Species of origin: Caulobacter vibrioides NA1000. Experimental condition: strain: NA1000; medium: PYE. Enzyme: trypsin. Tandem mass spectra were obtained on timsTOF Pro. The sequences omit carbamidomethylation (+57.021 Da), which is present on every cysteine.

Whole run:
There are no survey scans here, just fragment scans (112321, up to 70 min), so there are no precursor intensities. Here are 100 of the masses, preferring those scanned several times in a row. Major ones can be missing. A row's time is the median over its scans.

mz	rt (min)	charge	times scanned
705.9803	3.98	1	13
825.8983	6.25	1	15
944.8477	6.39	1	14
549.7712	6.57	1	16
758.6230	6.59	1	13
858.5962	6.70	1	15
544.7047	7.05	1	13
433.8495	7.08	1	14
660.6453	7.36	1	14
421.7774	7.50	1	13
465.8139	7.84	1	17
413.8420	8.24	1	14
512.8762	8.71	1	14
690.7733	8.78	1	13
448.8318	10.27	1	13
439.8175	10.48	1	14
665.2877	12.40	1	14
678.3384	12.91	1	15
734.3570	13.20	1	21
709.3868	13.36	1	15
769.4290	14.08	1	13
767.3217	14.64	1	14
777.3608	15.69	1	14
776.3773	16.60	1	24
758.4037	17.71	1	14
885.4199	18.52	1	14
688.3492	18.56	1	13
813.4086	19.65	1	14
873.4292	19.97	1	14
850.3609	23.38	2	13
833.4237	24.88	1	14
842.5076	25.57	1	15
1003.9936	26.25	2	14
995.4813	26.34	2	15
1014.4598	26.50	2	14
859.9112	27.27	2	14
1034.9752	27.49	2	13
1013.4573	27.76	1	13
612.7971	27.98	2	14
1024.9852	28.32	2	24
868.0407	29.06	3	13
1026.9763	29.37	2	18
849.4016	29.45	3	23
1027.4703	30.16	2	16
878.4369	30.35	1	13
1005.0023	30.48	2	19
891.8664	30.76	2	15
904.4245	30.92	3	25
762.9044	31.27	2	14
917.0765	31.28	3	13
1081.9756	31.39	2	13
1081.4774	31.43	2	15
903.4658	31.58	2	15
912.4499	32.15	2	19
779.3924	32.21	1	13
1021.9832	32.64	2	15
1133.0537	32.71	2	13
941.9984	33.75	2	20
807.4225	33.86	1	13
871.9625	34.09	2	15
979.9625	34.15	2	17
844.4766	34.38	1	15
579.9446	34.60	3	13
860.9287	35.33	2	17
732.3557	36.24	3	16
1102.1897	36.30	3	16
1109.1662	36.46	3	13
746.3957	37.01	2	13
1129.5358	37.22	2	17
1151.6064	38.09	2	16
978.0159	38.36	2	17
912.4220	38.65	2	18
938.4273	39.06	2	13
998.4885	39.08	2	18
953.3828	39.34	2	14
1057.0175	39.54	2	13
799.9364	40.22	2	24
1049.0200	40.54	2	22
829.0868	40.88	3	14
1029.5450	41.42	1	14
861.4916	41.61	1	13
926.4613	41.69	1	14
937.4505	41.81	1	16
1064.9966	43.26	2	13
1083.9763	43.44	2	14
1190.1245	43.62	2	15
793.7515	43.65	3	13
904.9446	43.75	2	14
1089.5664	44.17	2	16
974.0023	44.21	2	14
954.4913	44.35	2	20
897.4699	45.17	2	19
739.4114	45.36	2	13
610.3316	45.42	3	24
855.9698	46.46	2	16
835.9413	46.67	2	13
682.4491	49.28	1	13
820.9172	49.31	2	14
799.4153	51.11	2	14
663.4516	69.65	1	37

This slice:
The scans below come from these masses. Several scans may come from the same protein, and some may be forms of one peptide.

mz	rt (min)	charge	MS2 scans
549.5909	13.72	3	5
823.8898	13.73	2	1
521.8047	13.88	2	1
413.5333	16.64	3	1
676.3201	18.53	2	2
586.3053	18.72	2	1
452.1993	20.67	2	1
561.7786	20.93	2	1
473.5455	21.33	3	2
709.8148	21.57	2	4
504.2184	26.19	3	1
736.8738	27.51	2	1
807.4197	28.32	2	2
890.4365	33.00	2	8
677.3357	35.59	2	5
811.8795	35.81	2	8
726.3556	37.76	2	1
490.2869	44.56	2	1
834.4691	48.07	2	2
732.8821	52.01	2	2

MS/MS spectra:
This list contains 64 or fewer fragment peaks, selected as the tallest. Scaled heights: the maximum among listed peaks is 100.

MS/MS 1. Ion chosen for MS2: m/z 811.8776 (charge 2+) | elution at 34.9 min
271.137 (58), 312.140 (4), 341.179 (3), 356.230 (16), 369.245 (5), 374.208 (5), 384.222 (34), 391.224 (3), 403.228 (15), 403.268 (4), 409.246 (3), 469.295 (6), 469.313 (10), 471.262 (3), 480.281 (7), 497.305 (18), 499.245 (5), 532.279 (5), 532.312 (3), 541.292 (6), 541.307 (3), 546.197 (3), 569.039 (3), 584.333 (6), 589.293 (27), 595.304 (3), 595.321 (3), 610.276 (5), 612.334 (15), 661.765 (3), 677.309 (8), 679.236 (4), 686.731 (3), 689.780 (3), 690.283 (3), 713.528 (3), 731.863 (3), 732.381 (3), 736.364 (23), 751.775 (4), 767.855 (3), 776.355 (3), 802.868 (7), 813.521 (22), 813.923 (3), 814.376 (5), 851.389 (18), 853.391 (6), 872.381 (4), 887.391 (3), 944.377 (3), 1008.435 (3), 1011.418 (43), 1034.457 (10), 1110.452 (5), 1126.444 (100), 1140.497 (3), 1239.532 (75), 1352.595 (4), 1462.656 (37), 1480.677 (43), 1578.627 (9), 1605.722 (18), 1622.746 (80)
Fragment annotation: 403.228 is y3+ +VER; 532.279 is y4+ +E; 589.293 is y5+ +G; 736.364 is y6+ +F; 851.389 is y7+ +D; 1011.418 is y8+ +C; 1126.444 is y9+ +D; 1239.532 is y10+ +L; 1352.595 is y11+ +I; 1480.677 is y12+ +Q; 776.355 is y13++ +A; 271.137 is b3+ +AAQ; 384.222 is b4+ +I; 497.305 is b5+ +L; 612.334 is b6+ +D; 887.391 is b8+ +CD; 1034.457 is b9+ +F; 1462.656 is y12-H2O+; 767.855 is y13-NH3++; 480.281 is b5-NH3+; 595.304 is b6-NH3+; 356.230 is a4+; 469.313 is a5+; 802.868 is precursor-H2O++; 1622.746 is precursor+
Potential peptides:
  AAQILDCDFGEVER | confident
From: Anti-anti sigma factor/receiver protein PhyR (phyR, A0A0H3CBZ6)

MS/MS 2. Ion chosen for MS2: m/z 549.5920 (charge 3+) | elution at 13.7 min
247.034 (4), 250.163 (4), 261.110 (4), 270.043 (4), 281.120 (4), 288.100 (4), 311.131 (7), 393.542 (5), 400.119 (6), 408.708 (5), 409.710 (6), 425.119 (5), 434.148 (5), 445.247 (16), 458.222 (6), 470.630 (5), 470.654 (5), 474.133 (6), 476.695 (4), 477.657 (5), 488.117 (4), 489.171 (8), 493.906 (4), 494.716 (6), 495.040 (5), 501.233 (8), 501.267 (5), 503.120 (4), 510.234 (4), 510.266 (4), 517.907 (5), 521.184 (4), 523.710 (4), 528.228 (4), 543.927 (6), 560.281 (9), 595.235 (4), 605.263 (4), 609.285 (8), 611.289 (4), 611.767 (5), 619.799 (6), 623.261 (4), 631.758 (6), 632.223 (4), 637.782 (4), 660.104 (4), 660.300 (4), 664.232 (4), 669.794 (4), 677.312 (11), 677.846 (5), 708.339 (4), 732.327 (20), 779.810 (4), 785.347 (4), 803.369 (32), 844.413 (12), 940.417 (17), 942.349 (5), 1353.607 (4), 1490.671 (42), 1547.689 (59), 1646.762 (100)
Fragment annotation: 445.247 is y4+; 560.281 is y5+ +D; 732.327 is y7+ +GD; 803.369 is y8+ +A; 940.417 is y9+ +H; 619.799 is y12++ +QGL; 1353.607 is y13+ +D; 677.312 is y13++; 1490.671 is y14+ +H; 1547.689 is y15+ +G; 844.413 is b8+; 458.222 is b9++ +A; 785.347 is y8-H2O+; 611.289 is y12-NH3++; 543.927 is precursor-NH3+++; 1646.762 is precursor+
Potential peptides:
  VGHDQGLHAGDDAAQR | confident
From: Anti-anti sigma factor/receiver protein PhyR (phyR, A0A0H3CBZ6)

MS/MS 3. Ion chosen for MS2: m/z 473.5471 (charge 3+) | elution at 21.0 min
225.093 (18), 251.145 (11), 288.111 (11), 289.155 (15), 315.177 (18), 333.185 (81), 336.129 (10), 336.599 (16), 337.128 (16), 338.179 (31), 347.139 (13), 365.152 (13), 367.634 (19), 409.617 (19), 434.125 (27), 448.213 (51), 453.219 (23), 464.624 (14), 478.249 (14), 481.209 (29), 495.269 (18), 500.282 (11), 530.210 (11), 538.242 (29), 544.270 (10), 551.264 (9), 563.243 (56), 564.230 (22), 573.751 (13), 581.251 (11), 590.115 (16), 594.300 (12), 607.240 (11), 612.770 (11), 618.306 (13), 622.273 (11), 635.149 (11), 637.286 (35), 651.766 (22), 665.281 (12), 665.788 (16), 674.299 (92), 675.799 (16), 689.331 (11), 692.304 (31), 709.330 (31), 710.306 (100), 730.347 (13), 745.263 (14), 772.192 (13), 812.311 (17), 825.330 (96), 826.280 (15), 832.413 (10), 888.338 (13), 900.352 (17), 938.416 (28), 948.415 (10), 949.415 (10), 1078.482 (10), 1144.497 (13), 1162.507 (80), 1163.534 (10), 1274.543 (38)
Fragment annotation: 333.185 is y3+ +TGR; 448.213 is y4+ +D; 563.243 is y5+ +D; 710.306 is y6+ +F; 825.330 is y7+ +D; 938.416 is y8+ +L; 538.242 is y9++ +H; 1162.507 is y10+ +S; 674.299 is y12++ +GQ; 481.209 is b5+; 594.300 is b6+ +L; 709.330 is b7+ +D; 315.177 is y3-H2O+; 347.139 is y6-NH3++; 1144.497 is y10-H2O+; 637.286 is y11-NH3++; 665.281 is y12-H2O++; 665.788 is y12-NH3++; 692.304 is b7-NH3+; 453.219 is a5+; 338.179 is internal-SHL
Potential peptides:
  AGQSHLDFDDTGR | confident
From: Glycosyltransferase (CCNA_01066, A0A0H3C6E6)

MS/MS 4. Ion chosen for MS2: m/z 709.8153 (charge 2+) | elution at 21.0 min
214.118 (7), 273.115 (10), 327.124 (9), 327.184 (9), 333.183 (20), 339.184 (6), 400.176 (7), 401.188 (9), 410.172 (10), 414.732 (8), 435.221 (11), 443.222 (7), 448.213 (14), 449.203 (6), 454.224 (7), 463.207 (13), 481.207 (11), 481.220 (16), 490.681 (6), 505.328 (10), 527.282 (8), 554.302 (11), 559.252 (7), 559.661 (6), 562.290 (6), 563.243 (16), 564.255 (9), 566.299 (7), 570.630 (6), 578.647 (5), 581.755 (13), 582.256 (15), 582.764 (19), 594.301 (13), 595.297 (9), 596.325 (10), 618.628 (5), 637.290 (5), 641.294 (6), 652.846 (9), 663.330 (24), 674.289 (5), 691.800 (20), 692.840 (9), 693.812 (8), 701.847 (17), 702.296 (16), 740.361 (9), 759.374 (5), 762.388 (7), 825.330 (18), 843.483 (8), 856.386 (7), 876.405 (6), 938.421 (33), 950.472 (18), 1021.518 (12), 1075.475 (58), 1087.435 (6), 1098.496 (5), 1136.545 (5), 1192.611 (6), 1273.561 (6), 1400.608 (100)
Same neutral mass as scan 3, at another charge and at about the same time. Shared peaks include that scan's b5+, b6+, y3+, y4+, y5+, y7+, y8+ and y12++.
Fragment annotation: 333.183 is y3+ +TGR; 448.213 is y4+ +D; 563.243 is y5+ +D; 825.330 is y7+ +DF; 938.421 is y8+ +L; 1075.475 is y9+ +H; 581.755 is y10++ +S; 674.289 is y12++ +GQ; 481.220 is b5+; 594.301 is b6+ +L; 856.386 is b8+ +DF; 1273.561 is y11-NH3+; 327.124 is b4-NH3+; 463.207 is b5-H2O+; 566.299 is a6+; 582.256 is y10++ iso1
Potential peptides:
  AGQSHLDFDDTGR | confident
From: Glycosyltransferase (CCNA_01066, A0A0H3C6E6)

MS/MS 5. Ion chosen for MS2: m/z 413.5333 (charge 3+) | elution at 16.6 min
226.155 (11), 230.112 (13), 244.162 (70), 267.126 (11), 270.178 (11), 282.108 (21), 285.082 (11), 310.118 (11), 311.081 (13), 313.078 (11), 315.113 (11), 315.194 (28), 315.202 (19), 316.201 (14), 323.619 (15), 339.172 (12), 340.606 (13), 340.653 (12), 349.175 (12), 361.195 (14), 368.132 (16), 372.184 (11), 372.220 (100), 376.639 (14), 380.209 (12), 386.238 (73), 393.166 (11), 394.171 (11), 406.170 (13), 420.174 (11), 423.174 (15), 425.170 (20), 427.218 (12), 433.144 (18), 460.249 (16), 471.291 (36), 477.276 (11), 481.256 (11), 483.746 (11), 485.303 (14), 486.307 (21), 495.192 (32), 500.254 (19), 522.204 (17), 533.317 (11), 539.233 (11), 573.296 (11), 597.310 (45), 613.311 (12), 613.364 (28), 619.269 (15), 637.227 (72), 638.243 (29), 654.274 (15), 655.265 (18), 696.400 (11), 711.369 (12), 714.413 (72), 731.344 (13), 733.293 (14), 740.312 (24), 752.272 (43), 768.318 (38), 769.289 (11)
Fragment annotation: 244.162 is y2+ +PK; 315.202 is y3+ +A; 372.220 is y4+ +G; 471.291 is y5+ +V; 539.233 is b5+; 654.274 is b6+ +D; 768.318 is b7+ +N; 226.155 is y2-H2O+; 393.166 is b3-H2O+; 740.312 is a7+
Potential peptides:
  WSHGADNVGAPK | confident
From: Di-/tripeptide transporter (CCNA_03524, A0A0H3CBT4)
Further peaks fit a co-eluting peptide: LTQVAPAK (2+, m/z 414.25): 386.238 is y4+; 485.303 is y5+; 613.364 is y6+; 714.413 is y7+

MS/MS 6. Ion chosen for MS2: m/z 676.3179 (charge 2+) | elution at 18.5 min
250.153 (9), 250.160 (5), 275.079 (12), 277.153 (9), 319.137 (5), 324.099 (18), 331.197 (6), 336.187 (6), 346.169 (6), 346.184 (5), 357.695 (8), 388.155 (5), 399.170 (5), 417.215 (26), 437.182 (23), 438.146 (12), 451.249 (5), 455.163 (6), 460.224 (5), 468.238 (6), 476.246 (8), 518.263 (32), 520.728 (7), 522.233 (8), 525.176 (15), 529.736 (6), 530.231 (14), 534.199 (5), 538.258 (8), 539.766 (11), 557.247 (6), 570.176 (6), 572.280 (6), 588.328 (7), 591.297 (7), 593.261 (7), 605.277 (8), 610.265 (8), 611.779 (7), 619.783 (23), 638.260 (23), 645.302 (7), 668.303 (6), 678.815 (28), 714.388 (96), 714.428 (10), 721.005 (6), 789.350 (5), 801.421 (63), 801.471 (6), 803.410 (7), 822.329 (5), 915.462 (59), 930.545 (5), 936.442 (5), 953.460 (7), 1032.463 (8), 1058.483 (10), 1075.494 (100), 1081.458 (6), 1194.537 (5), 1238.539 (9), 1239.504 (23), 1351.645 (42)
Fragment annotation: 417.215 is y3+ +QNR; 518.263 is y4+ +T; 714.388 is y6+ +PV; 357.695 is y6++; 801.421 is y7+ +S; 915.462 is y8+ +N; 1075.494 is y9+ +C; 538.258 is y9++; 1238.539 is y10+ +Y; 619.783 is y10++; 277.153 is b2+ +IY; 437.182 is b3+ +C; 638.260 is b5+ +NS; 1058.483 is y9-NH3+; 529.736 is y9-NH3++; 534.199 is b4-NH3+; 610.265 is a5+; 1351.645 is precursor+; 275.079 is internal-CN; 324.099 is internal-YC; 438.146 is internal-YCN; 525.176 is internal-YCNS
Potential peptides:
  IYCNSPVTQNR | confident
From: Glycosyltransferase (CCNA_01066, A0A0H3C6E6)

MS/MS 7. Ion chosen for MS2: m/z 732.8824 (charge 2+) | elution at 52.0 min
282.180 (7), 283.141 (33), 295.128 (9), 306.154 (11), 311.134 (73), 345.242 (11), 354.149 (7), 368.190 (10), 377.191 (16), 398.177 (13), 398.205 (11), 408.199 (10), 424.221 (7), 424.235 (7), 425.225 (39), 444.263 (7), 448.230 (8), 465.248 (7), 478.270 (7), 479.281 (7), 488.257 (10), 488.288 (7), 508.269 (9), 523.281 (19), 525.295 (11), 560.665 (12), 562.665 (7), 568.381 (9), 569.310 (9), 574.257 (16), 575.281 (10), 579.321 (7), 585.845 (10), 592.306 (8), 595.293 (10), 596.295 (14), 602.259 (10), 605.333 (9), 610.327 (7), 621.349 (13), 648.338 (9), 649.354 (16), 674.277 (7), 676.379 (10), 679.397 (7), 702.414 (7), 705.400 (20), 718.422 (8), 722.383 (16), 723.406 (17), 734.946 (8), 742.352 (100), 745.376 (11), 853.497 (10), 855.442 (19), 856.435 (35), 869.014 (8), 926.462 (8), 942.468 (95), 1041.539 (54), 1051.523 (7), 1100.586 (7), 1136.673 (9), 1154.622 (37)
Fragment annotation: 295.128 is y2+ +FE; 574.257 is y5+ +HAA; 742.352 is y7+ +PA; 855.442 is y8+ +L; 942.468 is y9+ +S; 1041.539 is y10+ +V; 1154.622 is y11+ +L; 311.134 is b2+ +FY; 424.221 is b3+ +L; 610.327 is b5+ +VS; 723.406 is b6+ +L; 592.306 is b5-H2O+; 705.400 is b6-H2O+; 283.141 is a2+; 282.180 is internal-LPA; 306.154 is internal-PAH; 377.191 is internal-PAHA; 448.230 is internal-PAHAA
Potential peptides:
  FYLVSLPAHAAFE | confident
From: 4-deoxy-L-threo-5-hexosulose-uronate ketol-isomerase (kduI, B8H5V5)

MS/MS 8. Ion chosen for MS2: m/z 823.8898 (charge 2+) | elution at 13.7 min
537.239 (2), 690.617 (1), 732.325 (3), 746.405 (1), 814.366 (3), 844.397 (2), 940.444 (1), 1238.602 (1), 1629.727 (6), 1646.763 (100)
Fragment annotation: 732.325 is y7+; 1238.602 is y12+; 537.239 is b5+; 844.397 is b8+ +GLH; 1646.763 is precursor+
Potential peptides:
  VGHDQGLHAGDDAAQR | likely
From: Anti-anti sigma factor/receiver protein PhyR (phyR, A0A0H3CBZ6), if the peptide is right

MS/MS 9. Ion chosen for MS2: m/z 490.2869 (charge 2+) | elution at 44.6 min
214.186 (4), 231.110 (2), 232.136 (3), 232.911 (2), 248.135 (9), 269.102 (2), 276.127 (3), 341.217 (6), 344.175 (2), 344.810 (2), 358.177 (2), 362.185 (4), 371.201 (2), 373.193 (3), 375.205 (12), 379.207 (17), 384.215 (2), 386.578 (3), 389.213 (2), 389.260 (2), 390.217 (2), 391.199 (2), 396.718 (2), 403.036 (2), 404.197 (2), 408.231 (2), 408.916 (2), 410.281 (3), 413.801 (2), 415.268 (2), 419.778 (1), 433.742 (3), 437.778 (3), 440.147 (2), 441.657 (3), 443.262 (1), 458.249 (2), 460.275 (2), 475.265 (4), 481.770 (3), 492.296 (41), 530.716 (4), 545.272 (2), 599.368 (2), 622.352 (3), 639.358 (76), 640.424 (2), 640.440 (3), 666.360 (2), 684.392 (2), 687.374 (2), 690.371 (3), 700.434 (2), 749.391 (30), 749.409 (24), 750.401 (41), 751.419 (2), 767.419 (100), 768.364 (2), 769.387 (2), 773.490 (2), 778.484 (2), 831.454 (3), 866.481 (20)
Fragment annotation: 232.136 is y2+ +GR; 379.207 is y3+ +F; 492.296 is y4+ +I; 639.358 is y5+ +F; 767.419 is y6+ +Q; 384.215 is y6++; 866.481 is y7+ +V; 433.742 is y7++; 341.217 is b3+ +LVQ; 362.185 is y3-NH3+; 475.265 is y4-NH3+; 750.401 is y6-NH3+; 481.770 is precursor-NH3++
Potential peptides:
  LVQFIFGR | confident
From: Quinol cytochrome oxidase polypeptide I (qoxB, A0A0H3C8Y3)

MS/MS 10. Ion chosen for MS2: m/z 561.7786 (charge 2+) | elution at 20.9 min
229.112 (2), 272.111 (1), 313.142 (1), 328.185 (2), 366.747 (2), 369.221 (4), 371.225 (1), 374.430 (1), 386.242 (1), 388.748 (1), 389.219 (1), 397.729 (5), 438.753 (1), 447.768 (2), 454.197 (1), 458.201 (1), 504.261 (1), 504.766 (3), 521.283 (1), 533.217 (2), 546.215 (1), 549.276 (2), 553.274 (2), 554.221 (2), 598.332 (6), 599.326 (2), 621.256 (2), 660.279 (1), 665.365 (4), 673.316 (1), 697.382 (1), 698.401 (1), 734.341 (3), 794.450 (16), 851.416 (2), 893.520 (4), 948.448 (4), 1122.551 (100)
Fragment annotation: 389.219 is y3+ +VDR; 665.365 is y5+ +YL; 851.416 is y7+ +AD; 504.261 is y8++ +R; 458.201 is b4+; 621.256 is b5+ +Y; 734.341 is b6+ +L; 948.448 is b8+ +VD; 553.274 is precursor-NH3++; 1122.551 is precursor+
Potential peptides:
  DRADYLVDR | probable
From: NADPH-dependent FMN reductase ArsH (CCNA_01574, A0A0H3C6Z4)
Further peaks fit a co-eluting peptide: VEVPVTGGHVK (2+, m/z 561.32): 328.185 is b3+; 598.332 is y6+; 794.450 is y8+; 893.520 is y9+

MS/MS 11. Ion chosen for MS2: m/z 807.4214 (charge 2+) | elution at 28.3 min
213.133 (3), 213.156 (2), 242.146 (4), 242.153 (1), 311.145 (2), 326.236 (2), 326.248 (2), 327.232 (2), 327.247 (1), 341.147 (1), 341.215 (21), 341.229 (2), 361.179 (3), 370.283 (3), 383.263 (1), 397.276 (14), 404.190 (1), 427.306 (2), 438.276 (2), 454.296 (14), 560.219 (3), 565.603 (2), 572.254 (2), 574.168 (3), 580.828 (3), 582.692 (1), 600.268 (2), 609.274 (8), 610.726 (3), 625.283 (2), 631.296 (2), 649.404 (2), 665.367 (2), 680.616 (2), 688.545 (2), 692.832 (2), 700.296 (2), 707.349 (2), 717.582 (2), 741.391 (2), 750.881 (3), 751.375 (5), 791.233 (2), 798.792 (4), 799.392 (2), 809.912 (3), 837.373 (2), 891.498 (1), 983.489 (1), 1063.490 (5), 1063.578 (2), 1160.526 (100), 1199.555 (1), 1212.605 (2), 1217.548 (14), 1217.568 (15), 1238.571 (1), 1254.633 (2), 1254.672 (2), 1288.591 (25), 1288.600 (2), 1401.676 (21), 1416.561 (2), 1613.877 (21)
Fragment annotation: 361.179 is y3+ +ADR; 837.373 is y7+; 1063.490 is y9+ +PE; 1160.526 is y10+ +P; 1217.548 is y11+ +G; 609.274 is y11++; 1288.591 is y12+ +A; 1401.676 is y13+ +I; 750.881 is y14++ +V; 213.156 is b2+ +LV; 326.248 is b3+ +I; 397.276 is b4+ +A; 454.296 is b5+ +G; 891.498 is b9+; 572.254 is y10-NH3++; 1199.555 is y11-H2O+; 600.268 is y11-H2O++; 692.832 is y13-NH3++; 341.215 is internal-VIAG
Potential peptides:
  LVIAGPPENQAYADR | confident
From: Glycosyltransferase (CCNA_01066, A0A0H3C6E6)

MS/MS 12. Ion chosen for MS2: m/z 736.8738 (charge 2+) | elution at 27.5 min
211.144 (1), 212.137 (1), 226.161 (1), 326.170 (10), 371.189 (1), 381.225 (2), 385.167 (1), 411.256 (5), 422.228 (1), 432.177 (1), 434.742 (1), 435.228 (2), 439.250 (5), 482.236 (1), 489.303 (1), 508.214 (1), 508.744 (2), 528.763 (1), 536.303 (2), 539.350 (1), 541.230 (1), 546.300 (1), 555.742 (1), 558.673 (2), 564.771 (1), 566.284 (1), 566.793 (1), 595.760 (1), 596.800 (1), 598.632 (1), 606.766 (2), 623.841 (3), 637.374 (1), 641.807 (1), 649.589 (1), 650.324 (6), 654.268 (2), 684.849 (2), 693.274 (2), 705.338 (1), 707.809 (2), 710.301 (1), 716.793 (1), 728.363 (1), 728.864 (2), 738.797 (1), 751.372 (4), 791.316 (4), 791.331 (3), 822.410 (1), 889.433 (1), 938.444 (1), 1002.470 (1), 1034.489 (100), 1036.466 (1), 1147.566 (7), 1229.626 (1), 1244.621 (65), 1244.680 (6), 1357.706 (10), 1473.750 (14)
Fragment annotation: 381.225 is y3+ +HPK; 650.324 is y6+ +GPD; 751.372 is y7+ +T; 822.410 is y8+ +A; 1034.489 is y10+ +PD; 1147.566 is y11+ +L; 1244.621 is y12+ +P; 1357.706 is y13+ +L; 326.170 is b3+ +DLP; 439.250 is b4+ +L; 536.303 is b5+ +P; 508.744 is y10-H2O++; 411.256 is a4+; 728.363 is precursor-NH3++; 211.144 is internal-LP; 728.864 is precursor-NH3++ iso1
Potential peptides:
  DLPLPDATGPDHPK | confident
From: NADPH-dependent FMN reductase ArsH (CCNA_01574, A0A0H3C6Z4)

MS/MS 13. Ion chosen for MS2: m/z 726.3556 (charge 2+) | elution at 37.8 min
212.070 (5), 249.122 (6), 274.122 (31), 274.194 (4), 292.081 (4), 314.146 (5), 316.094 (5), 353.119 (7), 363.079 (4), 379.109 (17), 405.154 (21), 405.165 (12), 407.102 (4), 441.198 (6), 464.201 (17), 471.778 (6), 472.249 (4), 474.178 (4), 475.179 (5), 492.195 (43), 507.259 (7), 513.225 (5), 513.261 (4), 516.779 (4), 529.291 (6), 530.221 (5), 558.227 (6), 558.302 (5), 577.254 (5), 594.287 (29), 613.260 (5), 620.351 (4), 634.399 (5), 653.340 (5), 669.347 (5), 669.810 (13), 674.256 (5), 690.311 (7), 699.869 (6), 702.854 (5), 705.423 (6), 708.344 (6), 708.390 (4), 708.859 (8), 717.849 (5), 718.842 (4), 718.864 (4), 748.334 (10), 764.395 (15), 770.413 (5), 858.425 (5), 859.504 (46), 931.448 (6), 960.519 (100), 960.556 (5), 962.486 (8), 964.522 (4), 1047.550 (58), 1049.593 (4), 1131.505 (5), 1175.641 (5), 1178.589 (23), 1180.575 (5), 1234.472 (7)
Fragment annotation: 507.259 is y4+; 594.287 is y5+ +S; 764.395 is y7+ +GL; 960.519 is y9+ +PV; 1047.550 is y10+ +S; 1178.589 is y11+ +M; 669.810 is y12++ +C; 274.122 is b2+ +LC; 405.165 is b3+ +M; 492.195 is b4+ +S; 858.425 is b8+; 472.249 is y9-NH3++; 464.201 is a4+; 717.849 is precursor-NH3++; 379.109 is internal-CMS
Potential peptides:
  LCMSPVGLSQMTK | confident
From: Di-/tripeptide transporter (CCNA_03524, A0A0H3CBT4)

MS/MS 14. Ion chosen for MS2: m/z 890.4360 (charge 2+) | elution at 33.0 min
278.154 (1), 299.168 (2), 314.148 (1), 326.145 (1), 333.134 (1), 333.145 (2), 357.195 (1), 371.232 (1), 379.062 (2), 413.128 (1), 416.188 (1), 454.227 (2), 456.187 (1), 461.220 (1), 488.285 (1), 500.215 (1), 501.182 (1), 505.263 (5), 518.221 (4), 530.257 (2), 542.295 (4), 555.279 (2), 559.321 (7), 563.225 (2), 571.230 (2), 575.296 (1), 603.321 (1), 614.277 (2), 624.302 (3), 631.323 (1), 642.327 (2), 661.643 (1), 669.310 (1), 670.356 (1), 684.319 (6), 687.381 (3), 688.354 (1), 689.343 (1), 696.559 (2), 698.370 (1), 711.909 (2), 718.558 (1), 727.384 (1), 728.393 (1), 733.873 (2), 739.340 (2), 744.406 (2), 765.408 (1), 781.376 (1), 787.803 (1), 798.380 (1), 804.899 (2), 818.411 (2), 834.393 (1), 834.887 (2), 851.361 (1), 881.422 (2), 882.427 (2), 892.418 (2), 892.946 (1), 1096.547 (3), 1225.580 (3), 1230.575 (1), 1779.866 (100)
Fragment annotation: 505.263 is y4+; 642.327 is y5+ +H; 1096.547 is y11+; 1225.580 is y12+ +E; 454.227 is b4+; 555.279 is b5+ +T; 684.319 is b6+ +E; 781.376 is b7+ +P; 624.302 is y5-H2O+; 834.393 is b8-H2O+; 881.422 is precursor-H2O++; 1779.866 is precursor+
Potential peptides:
  LPDQTEPASAAGHPFLE | likely
From: 4-deoxy-L-threo-5-hexosulose-uronate ketol-isomerase (kduI, B8H5V5), if the peptide is right

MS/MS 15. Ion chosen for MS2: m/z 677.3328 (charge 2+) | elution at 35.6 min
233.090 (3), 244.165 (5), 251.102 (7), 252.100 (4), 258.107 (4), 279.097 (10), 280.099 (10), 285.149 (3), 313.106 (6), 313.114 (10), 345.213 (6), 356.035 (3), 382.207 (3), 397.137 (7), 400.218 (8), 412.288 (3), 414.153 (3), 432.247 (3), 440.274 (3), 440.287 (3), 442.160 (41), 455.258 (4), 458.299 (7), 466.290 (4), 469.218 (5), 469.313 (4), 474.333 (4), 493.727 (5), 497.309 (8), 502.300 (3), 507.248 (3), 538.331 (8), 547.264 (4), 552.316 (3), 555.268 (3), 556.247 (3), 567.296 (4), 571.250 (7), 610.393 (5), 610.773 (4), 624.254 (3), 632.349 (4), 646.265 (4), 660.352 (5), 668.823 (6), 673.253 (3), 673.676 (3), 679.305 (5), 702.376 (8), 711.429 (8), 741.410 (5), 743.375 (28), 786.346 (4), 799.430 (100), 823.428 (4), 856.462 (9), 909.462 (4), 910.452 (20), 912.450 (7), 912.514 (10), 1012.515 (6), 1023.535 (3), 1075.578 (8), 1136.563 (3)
Fragment annotation: 502.300 is y4+; 702.376 is y6+ +AE; 799.430 is y7+ +P; 400.218 is y7++; 912.514 is y8+ +I; 1075.578 is y9+ +Y; 279.097 is b2+ +DY; 442.160 is b3+ +Y; 251.102 is a2+; 668.823 is precursor-NH3++
Potential peptides:
  DYYIPAEEVVR | confident
From: Quinol cytochrome oxidase polypeptide I (qoxB, A0A0H3C8Y3)

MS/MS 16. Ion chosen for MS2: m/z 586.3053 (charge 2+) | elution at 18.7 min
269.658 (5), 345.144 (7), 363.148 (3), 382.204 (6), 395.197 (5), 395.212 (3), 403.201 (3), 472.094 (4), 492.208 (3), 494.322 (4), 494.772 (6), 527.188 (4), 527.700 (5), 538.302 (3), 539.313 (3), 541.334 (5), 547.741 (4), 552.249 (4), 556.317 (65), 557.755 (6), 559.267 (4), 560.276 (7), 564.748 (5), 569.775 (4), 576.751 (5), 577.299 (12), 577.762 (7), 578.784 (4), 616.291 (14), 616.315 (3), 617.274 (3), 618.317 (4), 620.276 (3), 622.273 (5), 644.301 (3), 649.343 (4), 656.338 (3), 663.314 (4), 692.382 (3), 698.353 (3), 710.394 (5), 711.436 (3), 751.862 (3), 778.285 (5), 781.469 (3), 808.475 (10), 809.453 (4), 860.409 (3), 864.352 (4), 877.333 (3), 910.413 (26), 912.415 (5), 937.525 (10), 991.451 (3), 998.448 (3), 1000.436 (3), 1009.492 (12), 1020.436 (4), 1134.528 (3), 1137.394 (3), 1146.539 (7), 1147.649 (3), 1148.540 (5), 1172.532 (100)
Fragment annotation: 363.148 is y3+ +QSE; 616.291 is y6+ +PGV; 556.317 is b5+; 710.394 is b7+ +PG; 809.453 is b8+ +V; 937.525 is b9+ +Q; 345.144 is y3-H2O+; 538.302 is b5-H2O+; 269.658 is b5-H2O++; 692.382 is b7-H2O+; 781.469 is a8+; 577.299 is precursor-H2O++; 382.204 is internal-PGVQ
Potential peptides:
  RLNATPGVQSE | possible
From: Glycosyltransferase (CCNA_01066, A0A0H3C6E6), if the peptide is right

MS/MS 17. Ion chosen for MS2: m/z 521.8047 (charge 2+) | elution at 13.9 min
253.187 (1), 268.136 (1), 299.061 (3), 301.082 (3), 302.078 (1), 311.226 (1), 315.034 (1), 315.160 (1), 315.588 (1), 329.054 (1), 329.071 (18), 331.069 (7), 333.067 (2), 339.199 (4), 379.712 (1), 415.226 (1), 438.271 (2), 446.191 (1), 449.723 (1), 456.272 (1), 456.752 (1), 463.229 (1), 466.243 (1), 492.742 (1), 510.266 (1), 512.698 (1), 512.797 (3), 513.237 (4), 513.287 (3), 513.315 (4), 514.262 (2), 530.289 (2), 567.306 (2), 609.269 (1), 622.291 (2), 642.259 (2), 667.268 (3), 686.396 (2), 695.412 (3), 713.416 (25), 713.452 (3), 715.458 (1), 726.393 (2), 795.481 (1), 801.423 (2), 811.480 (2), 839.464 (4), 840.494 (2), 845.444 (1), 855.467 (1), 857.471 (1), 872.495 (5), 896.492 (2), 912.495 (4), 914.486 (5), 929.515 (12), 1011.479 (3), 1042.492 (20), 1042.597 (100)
Fragment annotation: 530.289 is y5+; 686.396 is y6+ +R; 872.495 is y8+ +SV; 929.515 is y9+ +G; 513.315 is b5+; 839.464 is b8+ +PTQ; 896.492 is b9+ +G; 315.160 is y3-NH3+; 415.226 is y4-H2O+; 855.467 is y8-NH3+; 912.495 is y9-NH3+; 456.752 is y9-NH3++; 339.199 is b4-H2O+; 811.480 is a8+; 512.797 is precursor-H2O++; 513.287 is precursor-NH3++; 1042.597 is precursor+
Potential peptides:
  IGSVRPTQGK | confident
From: NADPH-dependent FMN reductase ArsH (CCNA_01574, A0A0H3C6Z4)

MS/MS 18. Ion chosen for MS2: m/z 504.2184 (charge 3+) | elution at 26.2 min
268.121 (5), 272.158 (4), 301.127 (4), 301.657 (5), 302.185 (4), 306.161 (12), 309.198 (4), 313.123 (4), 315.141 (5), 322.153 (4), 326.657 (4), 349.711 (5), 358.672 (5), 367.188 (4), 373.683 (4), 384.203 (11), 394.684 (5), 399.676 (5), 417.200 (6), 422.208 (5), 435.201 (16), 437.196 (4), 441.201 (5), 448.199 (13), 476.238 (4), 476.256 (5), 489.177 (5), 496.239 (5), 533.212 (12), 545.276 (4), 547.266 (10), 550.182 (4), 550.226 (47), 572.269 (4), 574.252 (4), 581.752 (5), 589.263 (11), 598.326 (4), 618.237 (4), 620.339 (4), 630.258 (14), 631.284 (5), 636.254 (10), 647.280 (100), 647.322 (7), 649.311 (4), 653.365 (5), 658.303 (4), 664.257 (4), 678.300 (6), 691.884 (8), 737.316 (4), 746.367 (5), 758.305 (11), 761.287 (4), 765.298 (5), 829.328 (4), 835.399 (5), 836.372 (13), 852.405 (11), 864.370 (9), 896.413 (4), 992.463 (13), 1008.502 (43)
Fragment annotation: 306.161 is y2+ +MR; 435.201 is y3+ +E; 550.226 is y4+ +D; 647.280 is y5+ +P; 384.203 is b3+ +VFH; 547.266 is b4+ +Y; 678.300 is b5+ +M; 864.370 is b7+ +GE; 630.258 is y5-NH3+; 315.141 is y5-H2O++; 758.305 is y6-H2O+; 836.372 is a7+; 301.127 is internal-HY; 448.199 is internal-FHY
Potential peptides:
  VFHYMGEPDEMR | confident
From: 4-deoxy-L-threo-5-hexosulose-uronate ketol-isomerase (kduI, B8H5V5)

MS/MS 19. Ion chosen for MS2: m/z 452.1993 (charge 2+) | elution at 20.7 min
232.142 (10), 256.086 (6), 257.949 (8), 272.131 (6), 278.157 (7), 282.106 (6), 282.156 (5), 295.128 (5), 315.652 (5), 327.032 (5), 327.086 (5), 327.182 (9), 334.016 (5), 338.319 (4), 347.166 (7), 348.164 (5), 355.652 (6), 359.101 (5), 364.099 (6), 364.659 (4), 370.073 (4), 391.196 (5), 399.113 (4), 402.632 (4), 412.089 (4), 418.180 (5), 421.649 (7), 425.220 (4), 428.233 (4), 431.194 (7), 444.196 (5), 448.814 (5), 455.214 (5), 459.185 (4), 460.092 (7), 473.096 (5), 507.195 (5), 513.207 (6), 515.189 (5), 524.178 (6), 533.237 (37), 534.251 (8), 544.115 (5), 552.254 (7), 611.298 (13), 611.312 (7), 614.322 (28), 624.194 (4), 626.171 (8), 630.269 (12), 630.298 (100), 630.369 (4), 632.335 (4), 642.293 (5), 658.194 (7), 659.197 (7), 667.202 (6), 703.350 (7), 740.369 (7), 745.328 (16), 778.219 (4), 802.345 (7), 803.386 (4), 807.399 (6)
Fragment annotation: 232.142 is y2+ +GR; 347.166 is y3+ +D; 630.298 is y5+ +PW; 315.652 is y5++; 745.328 is y6+ +D; 802.345 is y7+ +G
Potential peptides:
  TGDPWDGR | confident
From: Quinol cytochrome oxidase polypeptide I (qoxB, A0A0H3C8Y3)

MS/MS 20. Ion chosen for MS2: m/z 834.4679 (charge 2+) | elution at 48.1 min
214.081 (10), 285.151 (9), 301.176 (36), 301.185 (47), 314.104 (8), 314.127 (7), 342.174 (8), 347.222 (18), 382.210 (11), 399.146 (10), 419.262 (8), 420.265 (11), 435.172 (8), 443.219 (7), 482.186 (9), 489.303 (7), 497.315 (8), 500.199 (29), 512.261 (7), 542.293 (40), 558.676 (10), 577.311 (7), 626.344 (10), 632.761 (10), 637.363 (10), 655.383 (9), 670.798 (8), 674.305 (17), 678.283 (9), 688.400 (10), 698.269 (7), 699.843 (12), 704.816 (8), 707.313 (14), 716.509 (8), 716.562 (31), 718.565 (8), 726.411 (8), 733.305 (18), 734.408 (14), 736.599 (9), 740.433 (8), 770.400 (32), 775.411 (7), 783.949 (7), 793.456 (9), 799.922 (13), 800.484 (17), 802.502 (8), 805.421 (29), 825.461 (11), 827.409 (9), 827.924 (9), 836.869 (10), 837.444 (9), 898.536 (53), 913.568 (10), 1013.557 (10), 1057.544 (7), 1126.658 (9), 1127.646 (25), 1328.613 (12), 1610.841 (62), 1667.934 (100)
Fragment annotation: 347.222 is y3+ +SLK; 489.303 is y5+ +AA; 898.536 is y10+; 1013.557 is y11+ +D; 1126.658 is y12+ +L; 734.408 is y16++; 783.949 is y17++ +V; 443.219 is b5+; 542.293 is b6+ +V; 655.383 is b7+ +L; 770.400 is b8+ +D; 637.363 is b7-H2O+; 825.461 is precursor-H2O++; 1667.934 is precursor+
Potential peptides:
  TVGGQVLDPGAALAASLK | probable
From: Di-/tripeptide transporter (CCNA_03524, A0A0H3CBT4)

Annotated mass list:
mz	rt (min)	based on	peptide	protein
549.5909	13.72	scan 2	VGHDQGLHAGDDAAQR	phyR
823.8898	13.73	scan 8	VGHDQGLHAGDDAAQR (uncertain)	phyR, if the peptide is right
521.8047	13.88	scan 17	IGSVRPTQGK	NADPH-dependent FMN reductase ArsH (A0A0H3C6Z4)
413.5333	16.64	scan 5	WSHGADNVGAPK	Di-/tripeptide transporter (A0A0H3CBT4)
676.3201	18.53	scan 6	IYCNSPVTQNR	Glycosyltransferase (A0A0H3C6E6)
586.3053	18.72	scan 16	RLNATPGVQSE (only a guess)	Glycosyltransferase (A0A0H3C6E6), if the peptide is right
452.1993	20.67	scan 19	TGDPWDGR	qoxB
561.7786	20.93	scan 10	DRADYLVDR	NADPH-dependent FMN reductase ArsH (A0A0H3C6Z4)
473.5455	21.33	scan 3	AGQSHLDFDDTGR	Glycosyltransferase (A0A0H3C6E6)
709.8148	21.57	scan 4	AGQSHLDFDDTGR	Glycosyltransferase (A0A0H3C6E6)
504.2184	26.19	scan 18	VFHYMGEPDEMR	kduI
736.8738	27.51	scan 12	DLPLPDATGPDHPK	NADPH-dependent FMN reductase ArsH (A0A0H3C6Z4)
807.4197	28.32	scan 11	LVIAGPPENQAYADR	Glycosyltransferase (A0A0H3C6E6)
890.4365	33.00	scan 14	LPDQTEPASAAGHPFLE (uncertain)	kduI, if the peptide is right
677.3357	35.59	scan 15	DYYIPAEEVVR	qoxB
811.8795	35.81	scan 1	AAQILDCDFGEVER	phyR
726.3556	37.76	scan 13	LCMSPVGLSQMTK	Di-/tripeptide transporter (A0A0H3CBT4)
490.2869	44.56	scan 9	LVQFIFGR	qoxB
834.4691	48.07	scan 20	TVGGQVLDPGAALAASLK	Di-/tripeptide transporter (A0A0H3CBT4)
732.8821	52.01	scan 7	FYLVSLPAHAAFE	kduI

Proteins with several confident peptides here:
- Scans 1 and 2: 2 peptides of Anti-anti sigma factor/receiver protein PhyR (phyR, A0A0H3CBZ6). These scans cover residues 73-88 and 113-126 of its 266 residues. Scan 8 may belong here too.
- Scans 3, 4, 6 and 11: 3 peptides of Glycosyltransferase (CCNA_01066, A0A0H3C6E6). These scans cover residues 101-113, 133-143 and 202-216 of its 345 residues. Scan 16 may belong here too.
- Scans 5, 13 and 20: 3 peptides of Di-/tripeptide transporter (CCNA_03524, A0A0H3CBT4). These scans cover residues 522-534, 570-587 and 613-624 of its 626 residues.
- Scans 7 and 18: 2 peptides of 4-deoxy-L-threo-5-hexosulose-uronate ketol-isomerase (kduI, B8H5V5). These scans cover residues 127-139 and 217-228 of its 279 residues. Scan 14 may belong here too.
- Scans 9, 15 and 19: 3 peptides of Quinol cytochrome oxidase polypeptide I (qoxB, A0A0H3C8Y3). These scans cover residues 5-12, 538-545 and 642-652 of its 665 residues.
- Scans 10, 12 and 17: 3 peptides of NADPH-dependent FMN reductase ArsH (CCNA_01574, A0A0H3C6Z4). These scans cover residues 70-83, 123-132 and 208-216 of its 244 residues.